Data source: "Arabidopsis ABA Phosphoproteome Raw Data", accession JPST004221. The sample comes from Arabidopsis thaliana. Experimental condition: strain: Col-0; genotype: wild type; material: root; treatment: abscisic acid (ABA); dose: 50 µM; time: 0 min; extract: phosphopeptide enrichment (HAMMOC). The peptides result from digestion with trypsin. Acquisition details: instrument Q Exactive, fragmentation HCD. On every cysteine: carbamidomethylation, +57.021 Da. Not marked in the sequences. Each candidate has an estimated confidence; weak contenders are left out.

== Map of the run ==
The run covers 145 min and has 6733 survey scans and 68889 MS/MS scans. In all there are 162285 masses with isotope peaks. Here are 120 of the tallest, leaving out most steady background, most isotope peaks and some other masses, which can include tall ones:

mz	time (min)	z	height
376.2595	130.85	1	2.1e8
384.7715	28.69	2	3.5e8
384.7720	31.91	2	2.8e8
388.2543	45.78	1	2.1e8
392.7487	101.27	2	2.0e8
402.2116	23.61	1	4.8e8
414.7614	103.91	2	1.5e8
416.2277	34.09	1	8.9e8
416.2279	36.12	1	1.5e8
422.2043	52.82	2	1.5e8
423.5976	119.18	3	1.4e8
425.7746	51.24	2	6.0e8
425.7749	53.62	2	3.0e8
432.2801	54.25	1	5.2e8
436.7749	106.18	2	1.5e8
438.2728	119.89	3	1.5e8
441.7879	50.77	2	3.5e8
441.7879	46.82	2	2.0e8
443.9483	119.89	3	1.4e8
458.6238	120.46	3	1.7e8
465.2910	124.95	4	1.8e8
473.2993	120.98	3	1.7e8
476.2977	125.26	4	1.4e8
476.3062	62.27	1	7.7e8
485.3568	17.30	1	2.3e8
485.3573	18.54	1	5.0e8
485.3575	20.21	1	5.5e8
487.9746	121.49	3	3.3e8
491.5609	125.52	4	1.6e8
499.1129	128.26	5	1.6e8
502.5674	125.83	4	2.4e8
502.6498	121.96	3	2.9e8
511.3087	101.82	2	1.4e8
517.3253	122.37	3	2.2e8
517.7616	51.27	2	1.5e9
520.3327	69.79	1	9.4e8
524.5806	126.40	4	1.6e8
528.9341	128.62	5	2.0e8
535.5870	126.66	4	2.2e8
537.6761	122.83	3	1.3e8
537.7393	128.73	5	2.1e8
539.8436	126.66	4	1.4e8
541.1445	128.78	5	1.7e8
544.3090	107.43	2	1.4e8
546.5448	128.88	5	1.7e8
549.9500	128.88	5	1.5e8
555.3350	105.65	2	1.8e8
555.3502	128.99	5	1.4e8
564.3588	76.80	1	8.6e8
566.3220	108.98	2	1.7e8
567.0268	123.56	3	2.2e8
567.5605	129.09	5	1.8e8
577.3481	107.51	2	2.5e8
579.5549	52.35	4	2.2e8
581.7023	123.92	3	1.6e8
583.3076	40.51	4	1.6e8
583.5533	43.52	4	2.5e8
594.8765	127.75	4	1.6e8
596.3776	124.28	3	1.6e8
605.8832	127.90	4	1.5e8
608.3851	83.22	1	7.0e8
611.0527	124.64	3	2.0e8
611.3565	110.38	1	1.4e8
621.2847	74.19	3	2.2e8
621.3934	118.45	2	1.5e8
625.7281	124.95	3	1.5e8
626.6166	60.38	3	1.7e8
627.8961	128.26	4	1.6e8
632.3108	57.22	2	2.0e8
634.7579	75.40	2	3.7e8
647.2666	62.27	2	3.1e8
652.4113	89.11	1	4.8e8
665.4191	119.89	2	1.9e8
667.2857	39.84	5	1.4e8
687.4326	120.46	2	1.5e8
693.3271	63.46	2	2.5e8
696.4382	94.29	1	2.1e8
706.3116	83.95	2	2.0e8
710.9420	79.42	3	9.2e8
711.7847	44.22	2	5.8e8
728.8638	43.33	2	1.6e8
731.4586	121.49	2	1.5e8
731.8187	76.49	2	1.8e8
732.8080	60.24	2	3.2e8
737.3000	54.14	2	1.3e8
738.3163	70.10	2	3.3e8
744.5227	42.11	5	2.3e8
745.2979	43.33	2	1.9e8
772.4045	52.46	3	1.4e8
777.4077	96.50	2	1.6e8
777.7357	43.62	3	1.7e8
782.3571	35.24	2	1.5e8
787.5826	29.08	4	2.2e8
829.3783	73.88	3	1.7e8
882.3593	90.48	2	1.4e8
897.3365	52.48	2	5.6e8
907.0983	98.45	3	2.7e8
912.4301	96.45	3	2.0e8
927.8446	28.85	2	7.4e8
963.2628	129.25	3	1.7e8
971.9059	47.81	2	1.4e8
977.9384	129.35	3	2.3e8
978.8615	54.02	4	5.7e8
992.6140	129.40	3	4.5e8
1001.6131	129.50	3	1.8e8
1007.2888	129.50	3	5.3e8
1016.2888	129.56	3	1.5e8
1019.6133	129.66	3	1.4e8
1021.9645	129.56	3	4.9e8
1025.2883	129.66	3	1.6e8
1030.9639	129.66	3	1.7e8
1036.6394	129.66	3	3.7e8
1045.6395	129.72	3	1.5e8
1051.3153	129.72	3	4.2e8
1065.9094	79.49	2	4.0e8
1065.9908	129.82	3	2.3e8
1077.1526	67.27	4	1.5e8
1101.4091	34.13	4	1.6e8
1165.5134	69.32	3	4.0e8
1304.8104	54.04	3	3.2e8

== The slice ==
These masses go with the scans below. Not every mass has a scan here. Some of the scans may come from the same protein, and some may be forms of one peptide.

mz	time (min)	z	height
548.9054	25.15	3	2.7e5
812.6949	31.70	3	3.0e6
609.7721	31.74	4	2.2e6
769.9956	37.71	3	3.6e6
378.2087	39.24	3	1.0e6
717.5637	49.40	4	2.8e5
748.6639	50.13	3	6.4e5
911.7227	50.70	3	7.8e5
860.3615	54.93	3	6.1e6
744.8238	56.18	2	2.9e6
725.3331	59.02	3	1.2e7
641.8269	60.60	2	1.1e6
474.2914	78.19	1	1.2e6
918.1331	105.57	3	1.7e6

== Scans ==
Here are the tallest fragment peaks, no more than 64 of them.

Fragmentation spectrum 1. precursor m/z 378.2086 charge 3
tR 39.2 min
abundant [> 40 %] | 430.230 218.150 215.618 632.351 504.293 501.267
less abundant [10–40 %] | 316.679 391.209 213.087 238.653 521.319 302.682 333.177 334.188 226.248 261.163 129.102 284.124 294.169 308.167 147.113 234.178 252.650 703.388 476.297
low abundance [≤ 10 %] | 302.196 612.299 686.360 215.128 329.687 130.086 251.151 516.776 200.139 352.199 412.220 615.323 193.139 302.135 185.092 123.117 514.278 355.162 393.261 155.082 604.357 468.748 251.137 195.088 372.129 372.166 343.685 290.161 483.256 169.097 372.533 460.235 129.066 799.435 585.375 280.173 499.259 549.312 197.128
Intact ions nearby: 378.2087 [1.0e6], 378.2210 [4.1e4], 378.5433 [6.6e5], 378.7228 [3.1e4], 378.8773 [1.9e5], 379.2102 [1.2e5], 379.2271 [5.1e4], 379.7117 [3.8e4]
Assigned peaks: 147.113 (y1 +K), 218.150 (y2 +A), 333.177 (y3 +D), 430.230 (y4 +P), 215.618 (y4^2+), 501.267 (y5 +A), 251.137 (y5^2+), 799.435 (y8 +GLQ), 468.748 (y9^2+ +H), 197.128 (b2 +T[-18.0106]L), 334.188 (b3 +H), 391.209 (b4 +G), 504.293 (b5 +L), 252.650 (b5^2+), 632.351 (b6 +Q), 316.679 (b6^2+), 703.388 (b7 +A), 352.199 (b7^2+), 129.102 (y1-18), 130.086 (y1-17), 200.139 (y2-18), 412.220 (y4-18), 483.256 (y5-18), 612.299 (y6-17), 460.235 (y9-17^2+), 516.776 (y10-17^2+), 615.323 (b6-17), 308.167 (b6-17^2+), 686.360 (b7-17), 343.685 (b7-17^2+), 476.297 (a5), 604.357 (a6), 372.533 (precursor-17^3+), 169.097 (internal AP), 185.092 (internal PD-28), 195.088 (internal HG), 213.087 (internal PD), 251.151 (internal LH), 284.124 (internal APD), 355.162 (internal APDA)
Assignment: T[-18.0106]LHGLQAPDAK (90%)
Source protein: ATPase 11, plasma membrane-type (AHA11, Q9LV11)

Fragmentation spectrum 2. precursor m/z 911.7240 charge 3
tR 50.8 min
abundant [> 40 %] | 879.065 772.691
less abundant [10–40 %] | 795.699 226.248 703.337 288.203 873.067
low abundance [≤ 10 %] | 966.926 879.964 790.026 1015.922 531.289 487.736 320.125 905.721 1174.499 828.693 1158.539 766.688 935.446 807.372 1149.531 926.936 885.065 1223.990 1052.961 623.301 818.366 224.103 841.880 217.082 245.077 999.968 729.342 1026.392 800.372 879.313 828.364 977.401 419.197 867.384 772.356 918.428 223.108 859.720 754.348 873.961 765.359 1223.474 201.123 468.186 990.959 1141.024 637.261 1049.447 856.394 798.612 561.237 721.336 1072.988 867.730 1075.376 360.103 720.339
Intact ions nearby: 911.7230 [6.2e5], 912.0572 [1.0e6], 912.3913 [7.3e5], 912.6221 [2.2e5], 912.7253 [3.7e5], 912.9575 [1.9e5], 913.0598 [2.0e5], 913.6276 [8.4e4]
Assigned peaks: none made
Assignment: unknown

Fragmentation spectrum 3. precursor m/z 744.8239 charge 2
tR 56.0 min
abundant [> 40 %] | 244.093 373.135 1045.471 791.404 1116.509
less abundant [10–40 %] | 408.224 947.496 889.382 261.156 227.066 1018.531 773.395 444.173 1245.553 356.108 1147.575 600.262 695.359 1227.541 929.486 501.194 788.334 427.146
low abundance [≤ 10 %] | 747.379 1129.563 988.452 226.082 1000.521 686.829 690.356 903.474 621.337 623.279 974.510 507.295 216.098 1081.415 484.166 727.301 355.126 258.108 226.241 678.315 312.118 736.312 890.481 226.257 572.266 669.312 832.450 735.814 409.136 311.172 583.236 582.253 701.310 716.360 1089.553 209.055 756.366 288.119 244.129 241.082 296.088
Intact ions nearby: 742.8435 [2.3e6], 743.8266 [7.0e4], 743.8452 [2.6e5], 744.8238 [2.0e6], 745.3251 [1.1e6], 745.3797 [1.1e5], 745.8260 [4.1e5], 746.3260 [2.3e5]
Assigned peaks: 261.156 (y2 +NK), 408.224 (y3 +F), 507.295 (y4 +V), 621.337 (y5 +N), 788.334 (y6 +S[+79.9663]), 889.382 (y7 +T), 988.452 (y8 +V), 1045.471 (y9 +G), 1116.509 (y10 +A), 1245.553 (y11 +E), 623.279 (y11^2+), 244.093 (b2 +DQ), 373.135 (b3 +E), 444.173 (b4 +A), 501.194 (b5 +G), 600.262 (b6 +V), 701.310 (b7 +T), 1081.415 (b10 +S[+79.9663]NV), 244.129 (y2-17), 690.356 (y6-98), 791.404 (y7-98), 890.481 (y8-98), 947.496 (y9-98), 1018.531 (y10-98), 1147.575 (y11-98), 1227.541 (y11-18), 226.082 (b2-18), 227.066 (b2-17), 355.126 (b3-18), 356.108 (b3-17), 427.146 (b4-17), 484.166 (b5-17), 582.253 (b6-18), 583.236 (b6-17), 216.098 (a2), 572.266 (a6), 735.814 (precursor-18^2+), 736.312 (precursor-17^2+), 258.108 (internal QE)
Assignment: DQEAGVTS[+79.9663]NVFNK (99%)
Source protein: Protein NRT1/ PTR FAMILY 6.3 (NPF6.3, Q05085)

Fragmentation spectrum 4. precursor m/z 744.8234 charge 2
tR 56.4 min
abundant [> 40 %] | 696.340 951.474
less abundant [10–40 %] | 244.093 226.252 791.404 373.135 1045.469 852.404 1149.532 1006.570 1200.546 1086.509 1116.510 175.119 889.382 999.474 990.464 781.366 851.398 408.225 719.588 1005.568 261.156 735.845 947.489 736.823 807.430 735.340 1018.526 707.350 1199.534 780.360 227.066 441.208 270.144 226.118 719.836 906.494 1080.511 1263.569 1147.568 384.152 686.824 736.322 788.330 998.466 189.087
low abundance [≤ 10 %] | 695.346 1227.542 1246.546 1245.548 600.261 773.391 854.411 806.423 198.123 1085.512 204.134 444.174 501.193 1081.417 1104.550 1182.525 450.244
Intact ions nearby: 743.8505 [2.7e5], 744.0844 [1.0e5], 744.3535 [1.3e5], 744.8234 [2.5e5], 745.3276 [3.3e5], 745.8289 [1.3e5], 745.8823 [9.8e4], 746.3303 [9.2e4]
The same precursor as scan 3 and at about the same time. Shared peaks include that scan's b10, y2, y3, y6, y7, y9, y10 and y11.
Assigned peaks: 261.156 (y2 +NK), 408.225 (y3 +F), 788.330 (y6 +S[+79.9663]NV), 889.382 (y7 +T), 1045.469 (y9 +GV), 1116.510 (y10 +A), 1245.548 (y11 +E), 244.093 (b2 +DQ), 373.135 (b3 +E), 444.174 (b4 +A), 501.193 (b5 +G), 600.261 (b6 +V), 1081.417 (b10), 791.404 (y7-98), 947.489 (y9-98), 1018.526 (y10-98), 1147.568 (y11-98), 1227.542 (y11-18), 227.066 (b2-17), 1246.546 (y11 13C)
Assignment: DQEAGVTS[+79.9663]NVFNK (90%); or DQEAGVT[+79.9663]SNVFNK (10%)
Source protein: Protein NRT1/ PTR FAMILY 6.3 (NPF6.3, Q05085)

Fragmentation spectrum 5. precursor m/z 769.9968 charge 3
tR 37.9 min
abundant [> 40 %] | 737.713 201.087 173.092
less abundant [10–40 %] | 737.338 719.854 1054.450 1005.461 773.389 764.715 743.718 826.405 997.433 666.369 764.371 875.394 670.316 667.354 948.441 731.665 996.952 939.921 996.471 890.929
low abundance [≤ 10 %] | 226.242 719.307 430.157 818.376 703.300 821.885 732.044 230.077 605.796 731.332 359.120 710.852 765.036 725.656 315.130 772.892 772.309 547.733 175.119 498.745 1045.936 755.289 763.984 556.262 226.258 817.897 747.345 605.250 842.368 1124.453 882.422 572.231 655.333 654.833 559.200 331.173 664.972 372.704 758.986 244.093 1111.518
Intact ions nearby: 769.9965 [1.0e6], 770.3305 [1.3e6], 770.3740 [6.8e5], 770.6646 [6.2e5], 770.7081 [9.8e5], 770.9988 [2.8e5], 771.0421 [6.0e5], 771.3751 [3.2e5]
Assigned peaks: 175.119 (y1 +R), 842.368 (y7), 547.733 (y9^2+ +HD), 605.250 (y10^2+ +D), 719.307 (y12^2+ +EV), 818.376 (y14^2+ +VV), 875.394 (y15^2+ +N), 939.921 (y16^2+ +E), 997.433 (y17^2+ +D), 1054.450 (y18^2+ +N), 703.300 (y18^3+), 201.087 (b2 +AE), 315.130 (b3 +N), 430.157 (b4 +D), 559.200 (b5 +E), 772.309 (b7 +NV), 331.173 (y3-98), 372.704 (y7-98^2+), 996.471 (y9-98), 498.745 (y9-98^2+), 1111.518 (y10-98), 556.262 (y10-98^2+), 605.796 (y11-98^2+), 670.316 (y12-98^2+), 719.854 (y13-98^2+), 826.405 (y15-98^2+), 890.929 (y16-98^2+), 948.441 (y17-98^2+), 1005.461 (y18-98^2+), 1045.936 (y18-17^2+), 755.289 (b7-17), 173.092 (a2), 737.338 (precursor-98^3+), 763.984 (precursor-18^3+), 230.077 (internal ND), 244.093 (internal EN), 359.120 (internal END)
Assignment: AENDENVVEVDHDGVEKS[+79.9663]SR (55%); or AENDENVVEVDHDGVEKSS[+79.9663]R (40%)
Source protein: Protein SLOW WALKER 2 (SWA2, F4IDC2)

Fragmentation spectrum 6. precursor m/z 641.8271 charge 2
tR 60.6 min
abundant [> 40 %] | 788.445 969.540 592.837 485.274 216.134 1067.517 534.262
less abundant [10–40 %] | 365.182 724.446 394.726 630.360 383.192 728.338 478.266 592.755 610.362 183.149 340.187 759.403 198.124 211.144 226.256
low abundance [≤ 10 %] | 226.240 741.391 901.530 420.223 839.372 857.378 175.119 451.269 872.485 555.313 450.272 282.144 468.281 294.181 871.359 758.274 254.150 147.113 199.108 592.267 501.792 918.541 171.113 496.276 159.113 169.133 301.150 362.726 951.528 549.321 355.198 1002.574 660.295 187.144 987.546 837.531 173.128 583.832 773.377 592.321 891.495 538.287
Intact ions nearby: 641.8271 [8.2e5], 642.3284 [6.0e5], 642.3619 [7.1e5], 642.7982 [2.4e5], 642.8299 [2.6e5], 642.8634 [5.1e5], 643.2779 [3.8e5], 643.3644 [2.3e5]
Assigned peaks: 147.113 (y1 +K), 294.181 (y2 +F), 728.338 (y6), 857.378 (y7 +E), 1067.517 (y9 +PI), 534.262 (y9^2+), 216.134 (b2 +SK), 555.313 (b5 +PIE), 420.223 (y4-98), 630.360 (y6-98), 759.403 (y7-98), 839.372 (y7-18), 872.485 (y8-98), 969.540 (y9-98), 485.274 (y9-98^2+), 549.321 (y10-98^2+), 198.124 (b2-18), 199.108 (b2-17), 538.287 (b5-17), 891.495 (b9-98), 592.837 (precursor-98^2+), 171.113 (internal LG), 183.149 (internal PI-28), 211.144 (internal PI), 340.187 (internal PIE), 468.281 (internal KPIE)
Assignment: SKPIEPLGS[+79.9663]FK (99%)
Source protein: Transmembrane protein (At5g08240, A0A178URN4)

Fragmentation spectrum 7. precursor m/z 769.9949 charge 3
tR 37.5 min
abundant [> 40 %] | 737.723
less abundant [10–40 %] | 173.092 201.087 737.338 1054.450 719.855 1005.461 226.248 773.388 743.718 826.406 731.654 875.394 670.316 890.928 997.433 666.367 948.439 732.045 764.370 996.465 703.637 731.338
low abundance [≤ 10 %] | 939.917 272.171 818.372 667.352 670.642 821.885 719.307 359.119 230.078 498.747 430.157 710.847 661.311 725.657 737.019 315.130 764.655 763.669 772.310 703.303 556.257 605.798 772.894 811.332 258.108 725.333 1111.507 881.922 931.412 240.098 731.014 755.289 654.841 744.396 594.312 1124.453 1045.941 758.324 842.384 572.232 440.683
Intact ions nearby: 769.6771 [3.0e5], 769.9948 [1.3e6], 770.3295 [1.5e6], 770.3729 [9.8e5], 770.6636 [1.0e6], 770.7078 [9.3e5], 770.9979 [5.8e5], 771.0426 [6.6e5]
Assigned peaks: 842.384 (y7), 719.307 (y12^2+), 818.372 (y14^2+ +VV), 875.394 (y15^2+ +N), 939.917 (y16^2+ +E), 997.433 (y17^2+ +D), 1054.450 (y18^2+ +N), 703.303 (y18^3+), 201.087 (b2 +AE), 315.130 (b3 +N), 430.157 (b4 +D), 772.310 (b7 +ENV), 744.396 (y7-98), 498.747 (y9-98^2+), 1111.507 (y10-98), 556.257 (y10-98^2+), 605.798 (y11-98^2+), 670.316 (y12-98^2+), 719.855 (y13-98^2+), 826.406 (y15-98^2+), 890.928 (y16-98^2+), 948.439 (y17-98^2+), 1005.461 (y18-98^2+), 1045.941 (y18-17^2+), 755.289 (b7-17), 931.412 (b17-18^2+), 173.092 (a2), 737.338 (precursor-98^3+), 230.078 (internal ND), 359.119 (internal END), 703.637 (y18^3+ 13C)
Assignment: AENDENVVEVDHDGVEKS[+79.9663]SR (60%); or AENDENVVEVDHDGVEKSS[+79.9663]R (35%)
Source protein: Protein SLOW WALKER 2 (SWA2, F4IDC2)

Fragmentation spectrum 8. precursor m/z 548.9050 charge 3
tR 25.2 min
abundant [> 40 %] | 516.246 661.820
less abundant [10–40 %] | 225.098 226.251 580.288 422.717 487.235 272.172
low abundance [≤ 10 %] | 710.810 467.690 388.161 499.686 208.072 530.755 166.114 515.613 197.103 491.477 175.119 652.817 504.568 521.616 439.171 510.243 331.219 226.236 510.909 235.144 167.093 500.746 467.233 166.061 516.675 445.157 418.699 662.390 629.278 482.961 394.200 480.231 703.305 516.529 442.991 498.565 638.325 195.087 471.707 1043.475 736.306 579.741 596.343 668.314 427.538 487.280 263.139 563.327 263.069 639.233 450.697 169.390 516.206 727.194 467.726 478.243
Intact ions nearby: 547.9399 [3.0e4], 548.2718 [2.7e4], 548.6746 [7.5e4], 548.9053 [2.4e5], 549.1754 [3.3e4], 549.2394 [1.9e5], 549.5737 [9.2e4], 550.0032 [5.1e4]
Assigned peaks: 175.119 (y1 +R), 331.219 (y2 +R), 166.114 (y2^2+), 471.707 (y7^2+), 579.741 (y9^2+ +TD), 629.278 (y10^2+ +V), 710.810 (y11^2+ +Y), 225.098 (b2 +SH), 388.161 (b3 +Y), 487.235 (b4 +V), 703.305 (b6 +TD), 422.717 (y7-98^2+), 480.231 (y8-98^2+), 530.755 (y9-98^2+), 580.288 (y10-98^2+), 661.820 (y11-98^2+), 197.103 (a2), 516.246 (precursor-98^3+), 235.144 (internal YV-28), 263.139 (internal YV)
Assignment: SHYVTDS[+79.9663]VSEERR (60%); or SHYVTDSVS[+79.9663]EERR (40%)
Source protein: Eukaryotic translation initiation factor NCBP (NCBP, Q9FK59)

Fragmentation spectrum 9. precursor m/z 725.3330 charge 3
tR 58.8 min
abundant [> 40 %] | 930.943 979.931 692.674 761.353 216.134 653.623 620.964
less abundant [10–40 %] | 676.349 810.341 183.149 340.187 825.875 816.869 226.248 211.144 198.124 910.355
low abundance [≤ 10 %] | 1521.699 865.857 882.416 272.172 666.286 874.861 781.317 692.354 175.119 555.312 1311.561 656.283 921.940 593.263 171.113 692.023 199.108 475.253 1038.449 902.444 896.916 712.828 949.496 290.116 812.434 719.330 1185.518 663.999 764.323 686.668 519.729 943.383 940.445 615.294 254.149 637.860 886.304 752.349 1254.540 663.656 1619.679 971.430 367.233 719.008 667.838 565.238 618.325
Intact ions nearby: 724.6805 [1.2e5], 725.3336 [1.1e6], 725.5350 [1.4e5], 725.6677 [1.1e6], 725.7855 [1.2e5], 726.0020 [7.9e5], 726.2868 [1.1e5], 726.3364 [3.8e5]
Compared with scan 6, the neutral mass is about 891.34 Da heavier. The peaks in common include that scan's b2 and b5. Moved by the same mass, divided by the ion's charge: scan 6's y1 to 1038.449 (y8 here), y2 to 1185.518 (y9 here), y6 to 1619.679 (y13 here), y9^2+ to 979.931 (y16^2+ here).
Assigned peaks: 175.119 (y1 +R), 565.238 (y4 +CTE), 666.286 (y5 +T), 781.317 (y6 +D), 910.355 (y7 +E), 1038.449 (y8 +K), 519.729 (y8^2+), 1185.518 (y9 +F), 593.263 (y9^2+), 1619.679 (y13), 810.341 (y13^2+), 874.861 (y14^2+ +E), 979.931 (y16^2+ +PI), 653.623 (y16^3+), 216.134 (b2 +SK), 555.312 (b5 +PIE), 1254.540 (y10-98), 1311.561 (y11-98), 656.283 (y11-98^2+), 712.828 (y12-98^2+), 1521.699 (y13-98), 761.353 (y13-98^2+), 825.875 (y14-98^2+), 865.857 (y14-18^2+), 882.416 (y15-98^2+), 930.943 (y16-98^2+), 198.124 (b2-18), 199.108 (b2-17), 692.674 (precursor-98^3+), 719.330 (precursor-18^3+), 171.113 (internal LG), 183.149 (internal PI-28), 211.144 (internal PI), 340.187 (internal PIE)
Assignment: SKPIEPLGS[+79.9663]FKEDTCTER (99%)
Source protein: Transmembrane protein (At5g08240, A0A178URN4)

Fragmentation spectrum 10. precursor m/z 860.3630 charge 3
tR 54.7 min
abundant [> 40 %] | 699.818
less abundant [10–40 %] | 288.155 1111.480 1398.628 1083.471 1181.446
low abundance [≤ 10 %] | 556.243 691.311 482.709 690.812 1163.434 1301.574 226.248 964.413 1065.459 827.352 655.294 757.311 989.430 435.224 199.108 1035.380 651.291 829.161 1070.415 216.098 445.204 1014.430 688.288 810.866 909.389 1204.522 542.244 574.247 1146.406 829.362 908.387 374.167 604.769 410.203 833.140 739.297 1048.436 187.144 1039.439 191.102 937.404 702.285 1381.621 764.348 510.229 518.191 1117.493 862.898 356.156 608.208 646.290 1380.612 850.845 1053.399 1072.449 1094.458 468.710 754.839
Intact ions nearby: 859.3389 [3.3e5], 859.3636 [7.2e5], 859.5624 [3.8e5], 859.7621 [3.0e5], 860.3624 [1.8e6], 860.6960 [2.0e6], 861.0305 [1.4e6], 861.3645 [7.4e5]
Assigned peaks: 191.102 (y2 +TA), 288.155 (y3 +P), 435.224 (y4 +F), 989.430 (y9), 1117.493 (y10 +Q), 1204.522 (y11 +S), 1301.574 (y12 +P), 651.291 (y12^2+), 1398.628 (y13 +P), 699.818 (y13^2+), 862.898 (y16^2+ +PTQ), 374.167 (b4), 445.204 (b5 +A), 574.247 (b6 +E), 688.288 (b7 +N), 1181.446 (b11), 1380.612 (y13-18), 690.812 (y13-18^2+), 691.311 (y13-17^2+), 754.839 (y14-18^2+), 1094.458 (y20-18^2+), 356.156 (b4-18), 757.311 (b8-98), 1035.380 (b10-18), 1083.471 (b11-98), 1163.434 (b11-18), 199.108 (internal PT), 216.098 (internal SQ), 410.203 (internal QPPS), 1381.621 (y13-18 13C)
Assignment: SASQAENS[+79.9663]PTQPPSQSNTDHFPTA (99%)
Source protein: RING/FYVE/PHD zinc finger superfamily protein (At1g50620, Q9C6P8)

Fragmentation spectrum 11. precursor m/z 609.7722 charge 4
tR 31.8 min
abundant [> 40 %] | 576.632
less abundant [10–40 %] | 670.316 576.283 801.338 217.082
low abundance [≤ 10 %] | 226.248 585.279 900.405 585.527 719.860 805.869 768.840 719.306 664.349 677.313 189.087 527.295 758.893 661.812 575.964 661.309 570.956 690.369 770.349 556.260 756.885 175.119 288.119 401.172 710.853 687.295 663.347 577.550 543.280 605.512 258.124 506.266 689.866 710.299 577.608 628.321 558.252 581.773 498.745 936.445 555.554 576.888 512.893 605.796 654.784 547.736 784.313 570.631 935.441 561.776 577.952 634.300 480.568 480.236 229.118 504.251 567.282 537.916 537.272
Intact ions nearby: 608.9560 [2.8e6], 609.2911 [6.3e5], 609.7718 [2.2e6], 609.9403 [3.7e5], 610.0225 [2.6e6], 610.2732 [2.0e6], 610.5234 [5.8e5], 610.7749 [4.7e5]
Assigned peaks: 175.119 (y1 +R), 547.736 (y9^2+), 654.784 (y11^2+ +VD), 719.306 (y12^2+ +E), 768.840 (y13^2+ +V), 512.893 (y13^3+), 558.252 (b5), 687.295 (b6 +E), 801.338 (b7 +N), 401.172 (b7^2+), 900.405 (b8 +V), 498.745 (y9-98^2+), 556.260 (y10-98^2+), 605.796 (y11-98^2+), 670.316 (y12-98^2+), 710.299 (y12-18^2+), 784.313 (b7-17), 585.279 (precursor-98^4+), 605.512 (precursor-17^4+), 585.527 (precursor-98^4+ 13C)
Assignment: KAENDENVVEVDHDGVEKS[+79.9663]SR (50%); or KAENDENVVEVDHDGVEKSS[+79.9663]R (40%)
Source protein: Protein SLOW WALKER 2 (SWA2, F4IDC2)

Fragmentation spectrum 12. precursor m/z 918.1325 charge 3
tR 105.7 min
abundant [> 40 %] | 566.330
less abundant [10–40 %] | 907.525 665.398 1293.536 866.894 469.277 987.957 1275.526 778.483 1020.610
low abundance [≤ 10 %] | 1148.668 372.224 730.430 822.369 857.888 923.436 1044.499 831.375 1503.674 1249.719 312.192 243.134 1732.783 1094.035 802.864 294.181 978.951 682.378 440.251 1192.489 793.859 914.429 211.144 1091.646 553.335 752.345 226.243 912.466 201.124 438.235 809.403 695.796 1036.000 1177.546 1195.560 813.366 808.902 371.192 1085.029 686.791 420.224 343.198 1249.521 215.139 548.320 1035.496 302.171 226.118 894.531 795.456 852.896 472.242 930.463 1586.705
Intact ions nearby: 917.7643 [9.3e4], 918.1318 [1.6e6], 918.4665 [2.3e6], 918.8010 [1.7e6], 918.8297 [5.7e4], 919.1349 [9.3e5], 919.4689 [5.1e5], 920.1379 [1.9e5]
Assigned peaks: none made
Assignment: not identified

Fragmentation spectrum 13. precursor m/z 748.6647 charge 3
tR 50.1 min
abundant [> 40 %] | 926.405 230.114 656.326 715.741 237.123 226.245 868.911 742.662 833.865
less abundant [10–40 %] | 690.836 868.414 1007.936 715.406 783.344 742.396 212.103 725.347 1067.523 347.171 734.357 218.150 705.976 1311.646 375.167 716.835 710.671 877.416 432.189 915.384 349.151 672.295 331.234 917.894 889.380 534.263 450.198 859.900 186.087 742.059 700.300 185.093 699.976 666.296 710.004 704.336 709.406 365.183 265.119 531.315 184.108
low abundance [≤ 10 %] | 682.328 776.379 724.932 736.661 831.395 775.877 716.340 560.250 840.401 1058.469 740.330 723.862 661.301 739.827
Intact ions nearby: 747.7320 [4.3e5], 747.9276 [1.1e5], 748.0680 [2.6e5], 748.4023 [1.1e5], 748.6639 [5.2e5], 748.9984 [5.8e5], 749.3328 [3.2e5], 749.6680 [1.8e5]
Assigned peaks: 218.150 (y2 +AK), 331.234 (y3 +I), 531.315 (y5 +AE), 1067.523 (y10), 534.263 (y10^2+), 1311.646 (y12 +PF), 656.326 (y12^2+), 739.827 (y13^2+ +S[+79.9663]), 783.344 (y14^2+ +S), 833.865 (y15^2+ +T), 926.405 (y17^2+ +GQ), 1007.936 (y18^2+ +Y), 672.295 (y18^3+), 1058.469 (y19^2+ +T), 705.976 (y19^3+), 230.114 (b3 +GAT), 450.198 (b5 +YG), 690.836 (y13-98^2+), 734.357 (y14-98^2+), 889.380 (y16-17^2+), 877.416 (y17-98^2+), 917.894 (y17-17^2+), 212.103 (b3-18), 375.167 (b4-18), 432.189 (b5-18), 560.250 (b6-18), 661.301 (b7-18), 742.662 (precursor-18^3+), 186.087 (internal GQ), 237.123 (internal TY-28), 265.119 (internal TY), 349.151 (internal YGQ), 740.330 (y13^2+ 13C)
Assignment: GATYGQTSS[+79.9663]PFGNNNHAEIAK (99%)
Source protein: RING/FYVE/PHD zinc finger superfamily protein (At1g50620, Q9C6P8)

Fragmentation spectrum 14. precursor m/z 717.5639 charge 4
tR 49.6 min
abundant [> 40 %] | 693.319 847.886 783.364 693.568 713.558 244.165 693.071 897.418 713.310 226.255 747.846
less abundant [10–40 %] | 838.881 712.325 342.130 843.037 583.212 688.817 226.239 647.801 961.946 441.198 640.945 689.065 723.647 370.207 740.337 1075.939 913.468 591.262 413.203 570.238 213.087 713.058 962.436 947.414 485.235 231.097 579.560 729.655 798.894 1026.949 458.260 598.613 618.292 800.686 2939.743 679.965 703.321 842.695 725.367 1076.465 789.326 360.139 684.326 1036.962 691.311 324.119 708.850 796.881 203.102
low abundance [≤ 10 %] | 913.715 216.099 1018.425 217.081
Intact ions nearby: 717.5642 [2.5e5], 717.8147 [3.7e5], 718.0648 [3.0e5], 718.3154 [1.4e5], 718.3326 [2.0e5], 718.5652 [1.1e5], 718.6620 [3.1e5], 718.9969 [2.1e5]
Assigned peaks: 244.165 (y2 +PK), 583.212 (y5 +DGS[+79.9663]), 789.326 (y13^2+), 640.945 (y16^3+ +TEL), 1018.425 (y17^2+ +D), 1075.939 (y18^2+ +D), 913.715 (y23^3+), 458.260 (b4), 618.292 (b5 +C), 947.414 (b8 +VDD), 691.311 (b17^3+), 800.686 (b20^3+ +NVD), 370.207 (y4-98), 485.235 (y5-98), 740.337 (y13-98^2+), 796.881 (y14-98^2+), 1026.949 (y18-98^2+), 693.071 (precursor-98^4+), 713.058 (precursor-18^4+), 713.310 (precursor-17^4+), 693.319 (precursor-98^4+ 13C), 693.568 (precursor-98^4+ 13C2), 713.558 (precursor-17^4+ 13C)
Assignment: KSEICVDDTELHEKEEENVDGS[+79.9663]PK (99%)
Source protein: Histone-lysine N-methyltransferase, H3 lysine-9 specific SUVH4 (SUVH4, Q8GZB6)

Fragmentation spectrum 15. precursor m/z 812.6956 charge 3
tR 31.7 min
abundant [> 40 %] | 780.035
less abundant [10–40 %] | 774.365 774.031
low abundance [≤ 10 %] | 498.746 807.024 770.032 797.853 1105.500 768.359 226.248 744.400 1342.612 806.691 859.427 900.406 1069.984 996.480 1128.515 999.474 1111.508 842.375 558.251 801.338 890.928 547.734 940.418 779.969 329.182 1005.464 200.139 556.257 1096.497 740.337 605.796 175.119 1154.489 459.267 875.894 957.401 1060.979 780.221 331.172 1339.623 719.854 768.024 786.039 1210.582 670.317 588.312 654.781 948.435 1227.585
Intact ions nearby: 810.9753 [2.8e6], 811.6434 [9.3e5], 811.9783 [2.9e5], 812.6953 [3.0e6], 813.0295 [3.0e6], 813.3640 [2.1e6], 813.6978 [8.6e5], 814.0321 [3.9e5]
Assigned peaks: 175.119 (y1 +R), 842.375 (y7), 957.401 (y8 +D), 547.734 (y9^2+ +H), 654.781 (y11^2+ +VD), 1154.489 (y20^2+), 200.139 (b2 +KA), 329.182 (b3 +E), 558.251 (b5 +ND), 801.338 (b7 +EN), 900.406 (b8 +V), 999.474 (b9 +V), 1128.515 (b10 +E), 1227.585 (b11 +V), 1342.612 (b12 +D), 740.337 (b13^2+ +H), 797.853 (b14^2+ +D), 875.894 (b16^2+ +GV), 940.418 (b17^2+ +E), 331.172 (y3-98), 459.267 (y4-98), 588.312 (y5-98), 744.400 (y7-98), 859.427 (y8-98), 996.480 (y9-98), 498.746 (y9-98^2+), 605.796 (y11-98^2+), 1339.623 (y12-98), 670.317 (y12-98^2+), 719.854 (y13-98^2+), 890.928 (y16-98^2+), 948.435 (y17-98^2+), 1005.464 (y18-98^2+), 1069.984 (y19-98^2+), 1105.500 (y20-98^2+), 780.035 (precursor-98^3+), 806.691 (precursor-18^3+), 807.024 (precursor-17^3+)
Assignment: KAENDENVVEVDHDGVEKSS[+79.9663]R (50%); or KAENDENVVEVDHDGVEKS[+79.9663]SR (45%)
Source protein: Protein SLOW WALKER 2 (SWA2, F4IDC2)

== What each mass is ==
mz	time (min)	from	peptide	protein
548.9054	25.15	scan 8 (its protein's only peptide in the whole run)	SHYVTDS[+79.9663]VSEERR (site uncertain)	NCBP (rests on one peptide)
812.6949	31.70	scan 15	KAENDENVVEVDHDGVEKSS[+79.9663]R (site uncertain)	SWA2
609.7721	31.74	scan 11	KAENDENVVEVDHDGVEKS[+79.9663]SR (site uncertain)	SWA2
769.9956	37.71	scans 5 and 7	AENDENVVEVDHDGVEKS[+79.9663]SR (site uncertain)	SWA2
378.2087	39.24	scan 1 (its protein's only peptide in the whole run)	T[-18.0106]LHGLQAPDAK	AHA11 (rests on one peptide)
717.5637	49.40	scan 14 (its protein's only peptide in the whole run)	KSEICVDDTELHEKEEENVDGS[+79.9663]PK	SUVH4 (rests on one peptide)
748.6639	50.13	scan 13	GATYGQTSS[+79.9663]PFGNNNHAEIAK	RING/FYVE/PHD zinc finger superfamily protein (Q9C6P8)
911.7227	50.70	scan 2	unassigned	-
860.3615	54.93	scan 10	SASQAENS[+79.9663]PTQPPSQSNTDHFPTA	RING/FYVE/PHD zinc finger superfamily protein (Q9C6P8)
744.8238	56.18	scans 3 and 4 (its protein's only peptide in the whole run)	DQEAGVTS[+79.9663]NVFNK	NPF6.3 (rests on one peptide)
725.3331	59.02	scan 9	SKPIEPLGS[+79.9663]FKEDTCTER	Transmembrane protein (A0A178URN4)
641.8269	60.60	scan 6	SKPIEPLGS[+79.9663]FK	Transmembrane protein (A0A178URN4)
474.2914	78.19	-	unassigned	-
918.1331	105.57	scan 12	unassigned	-

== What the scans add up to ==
- Scans 5, 7, 11 and 15: 2 peptides of Protein SLOW WALKER 2 (SWA2, F4IDC2). These scans cover residues 650-670 of its 1043 residues.
- Scans 6 and 9: 2 peptides of Transmembrane protein (At5g08240, A0A178URN4). These scans cover residues 132-149 of its 258 residues.
- Scans 10 and 13: 2 peptides of RING/FYVE/PHD zinc finger superfamily protein (At1g50620, Q9C6P8). These scans cover residues 274-294 and 606-629 of its 629 residues.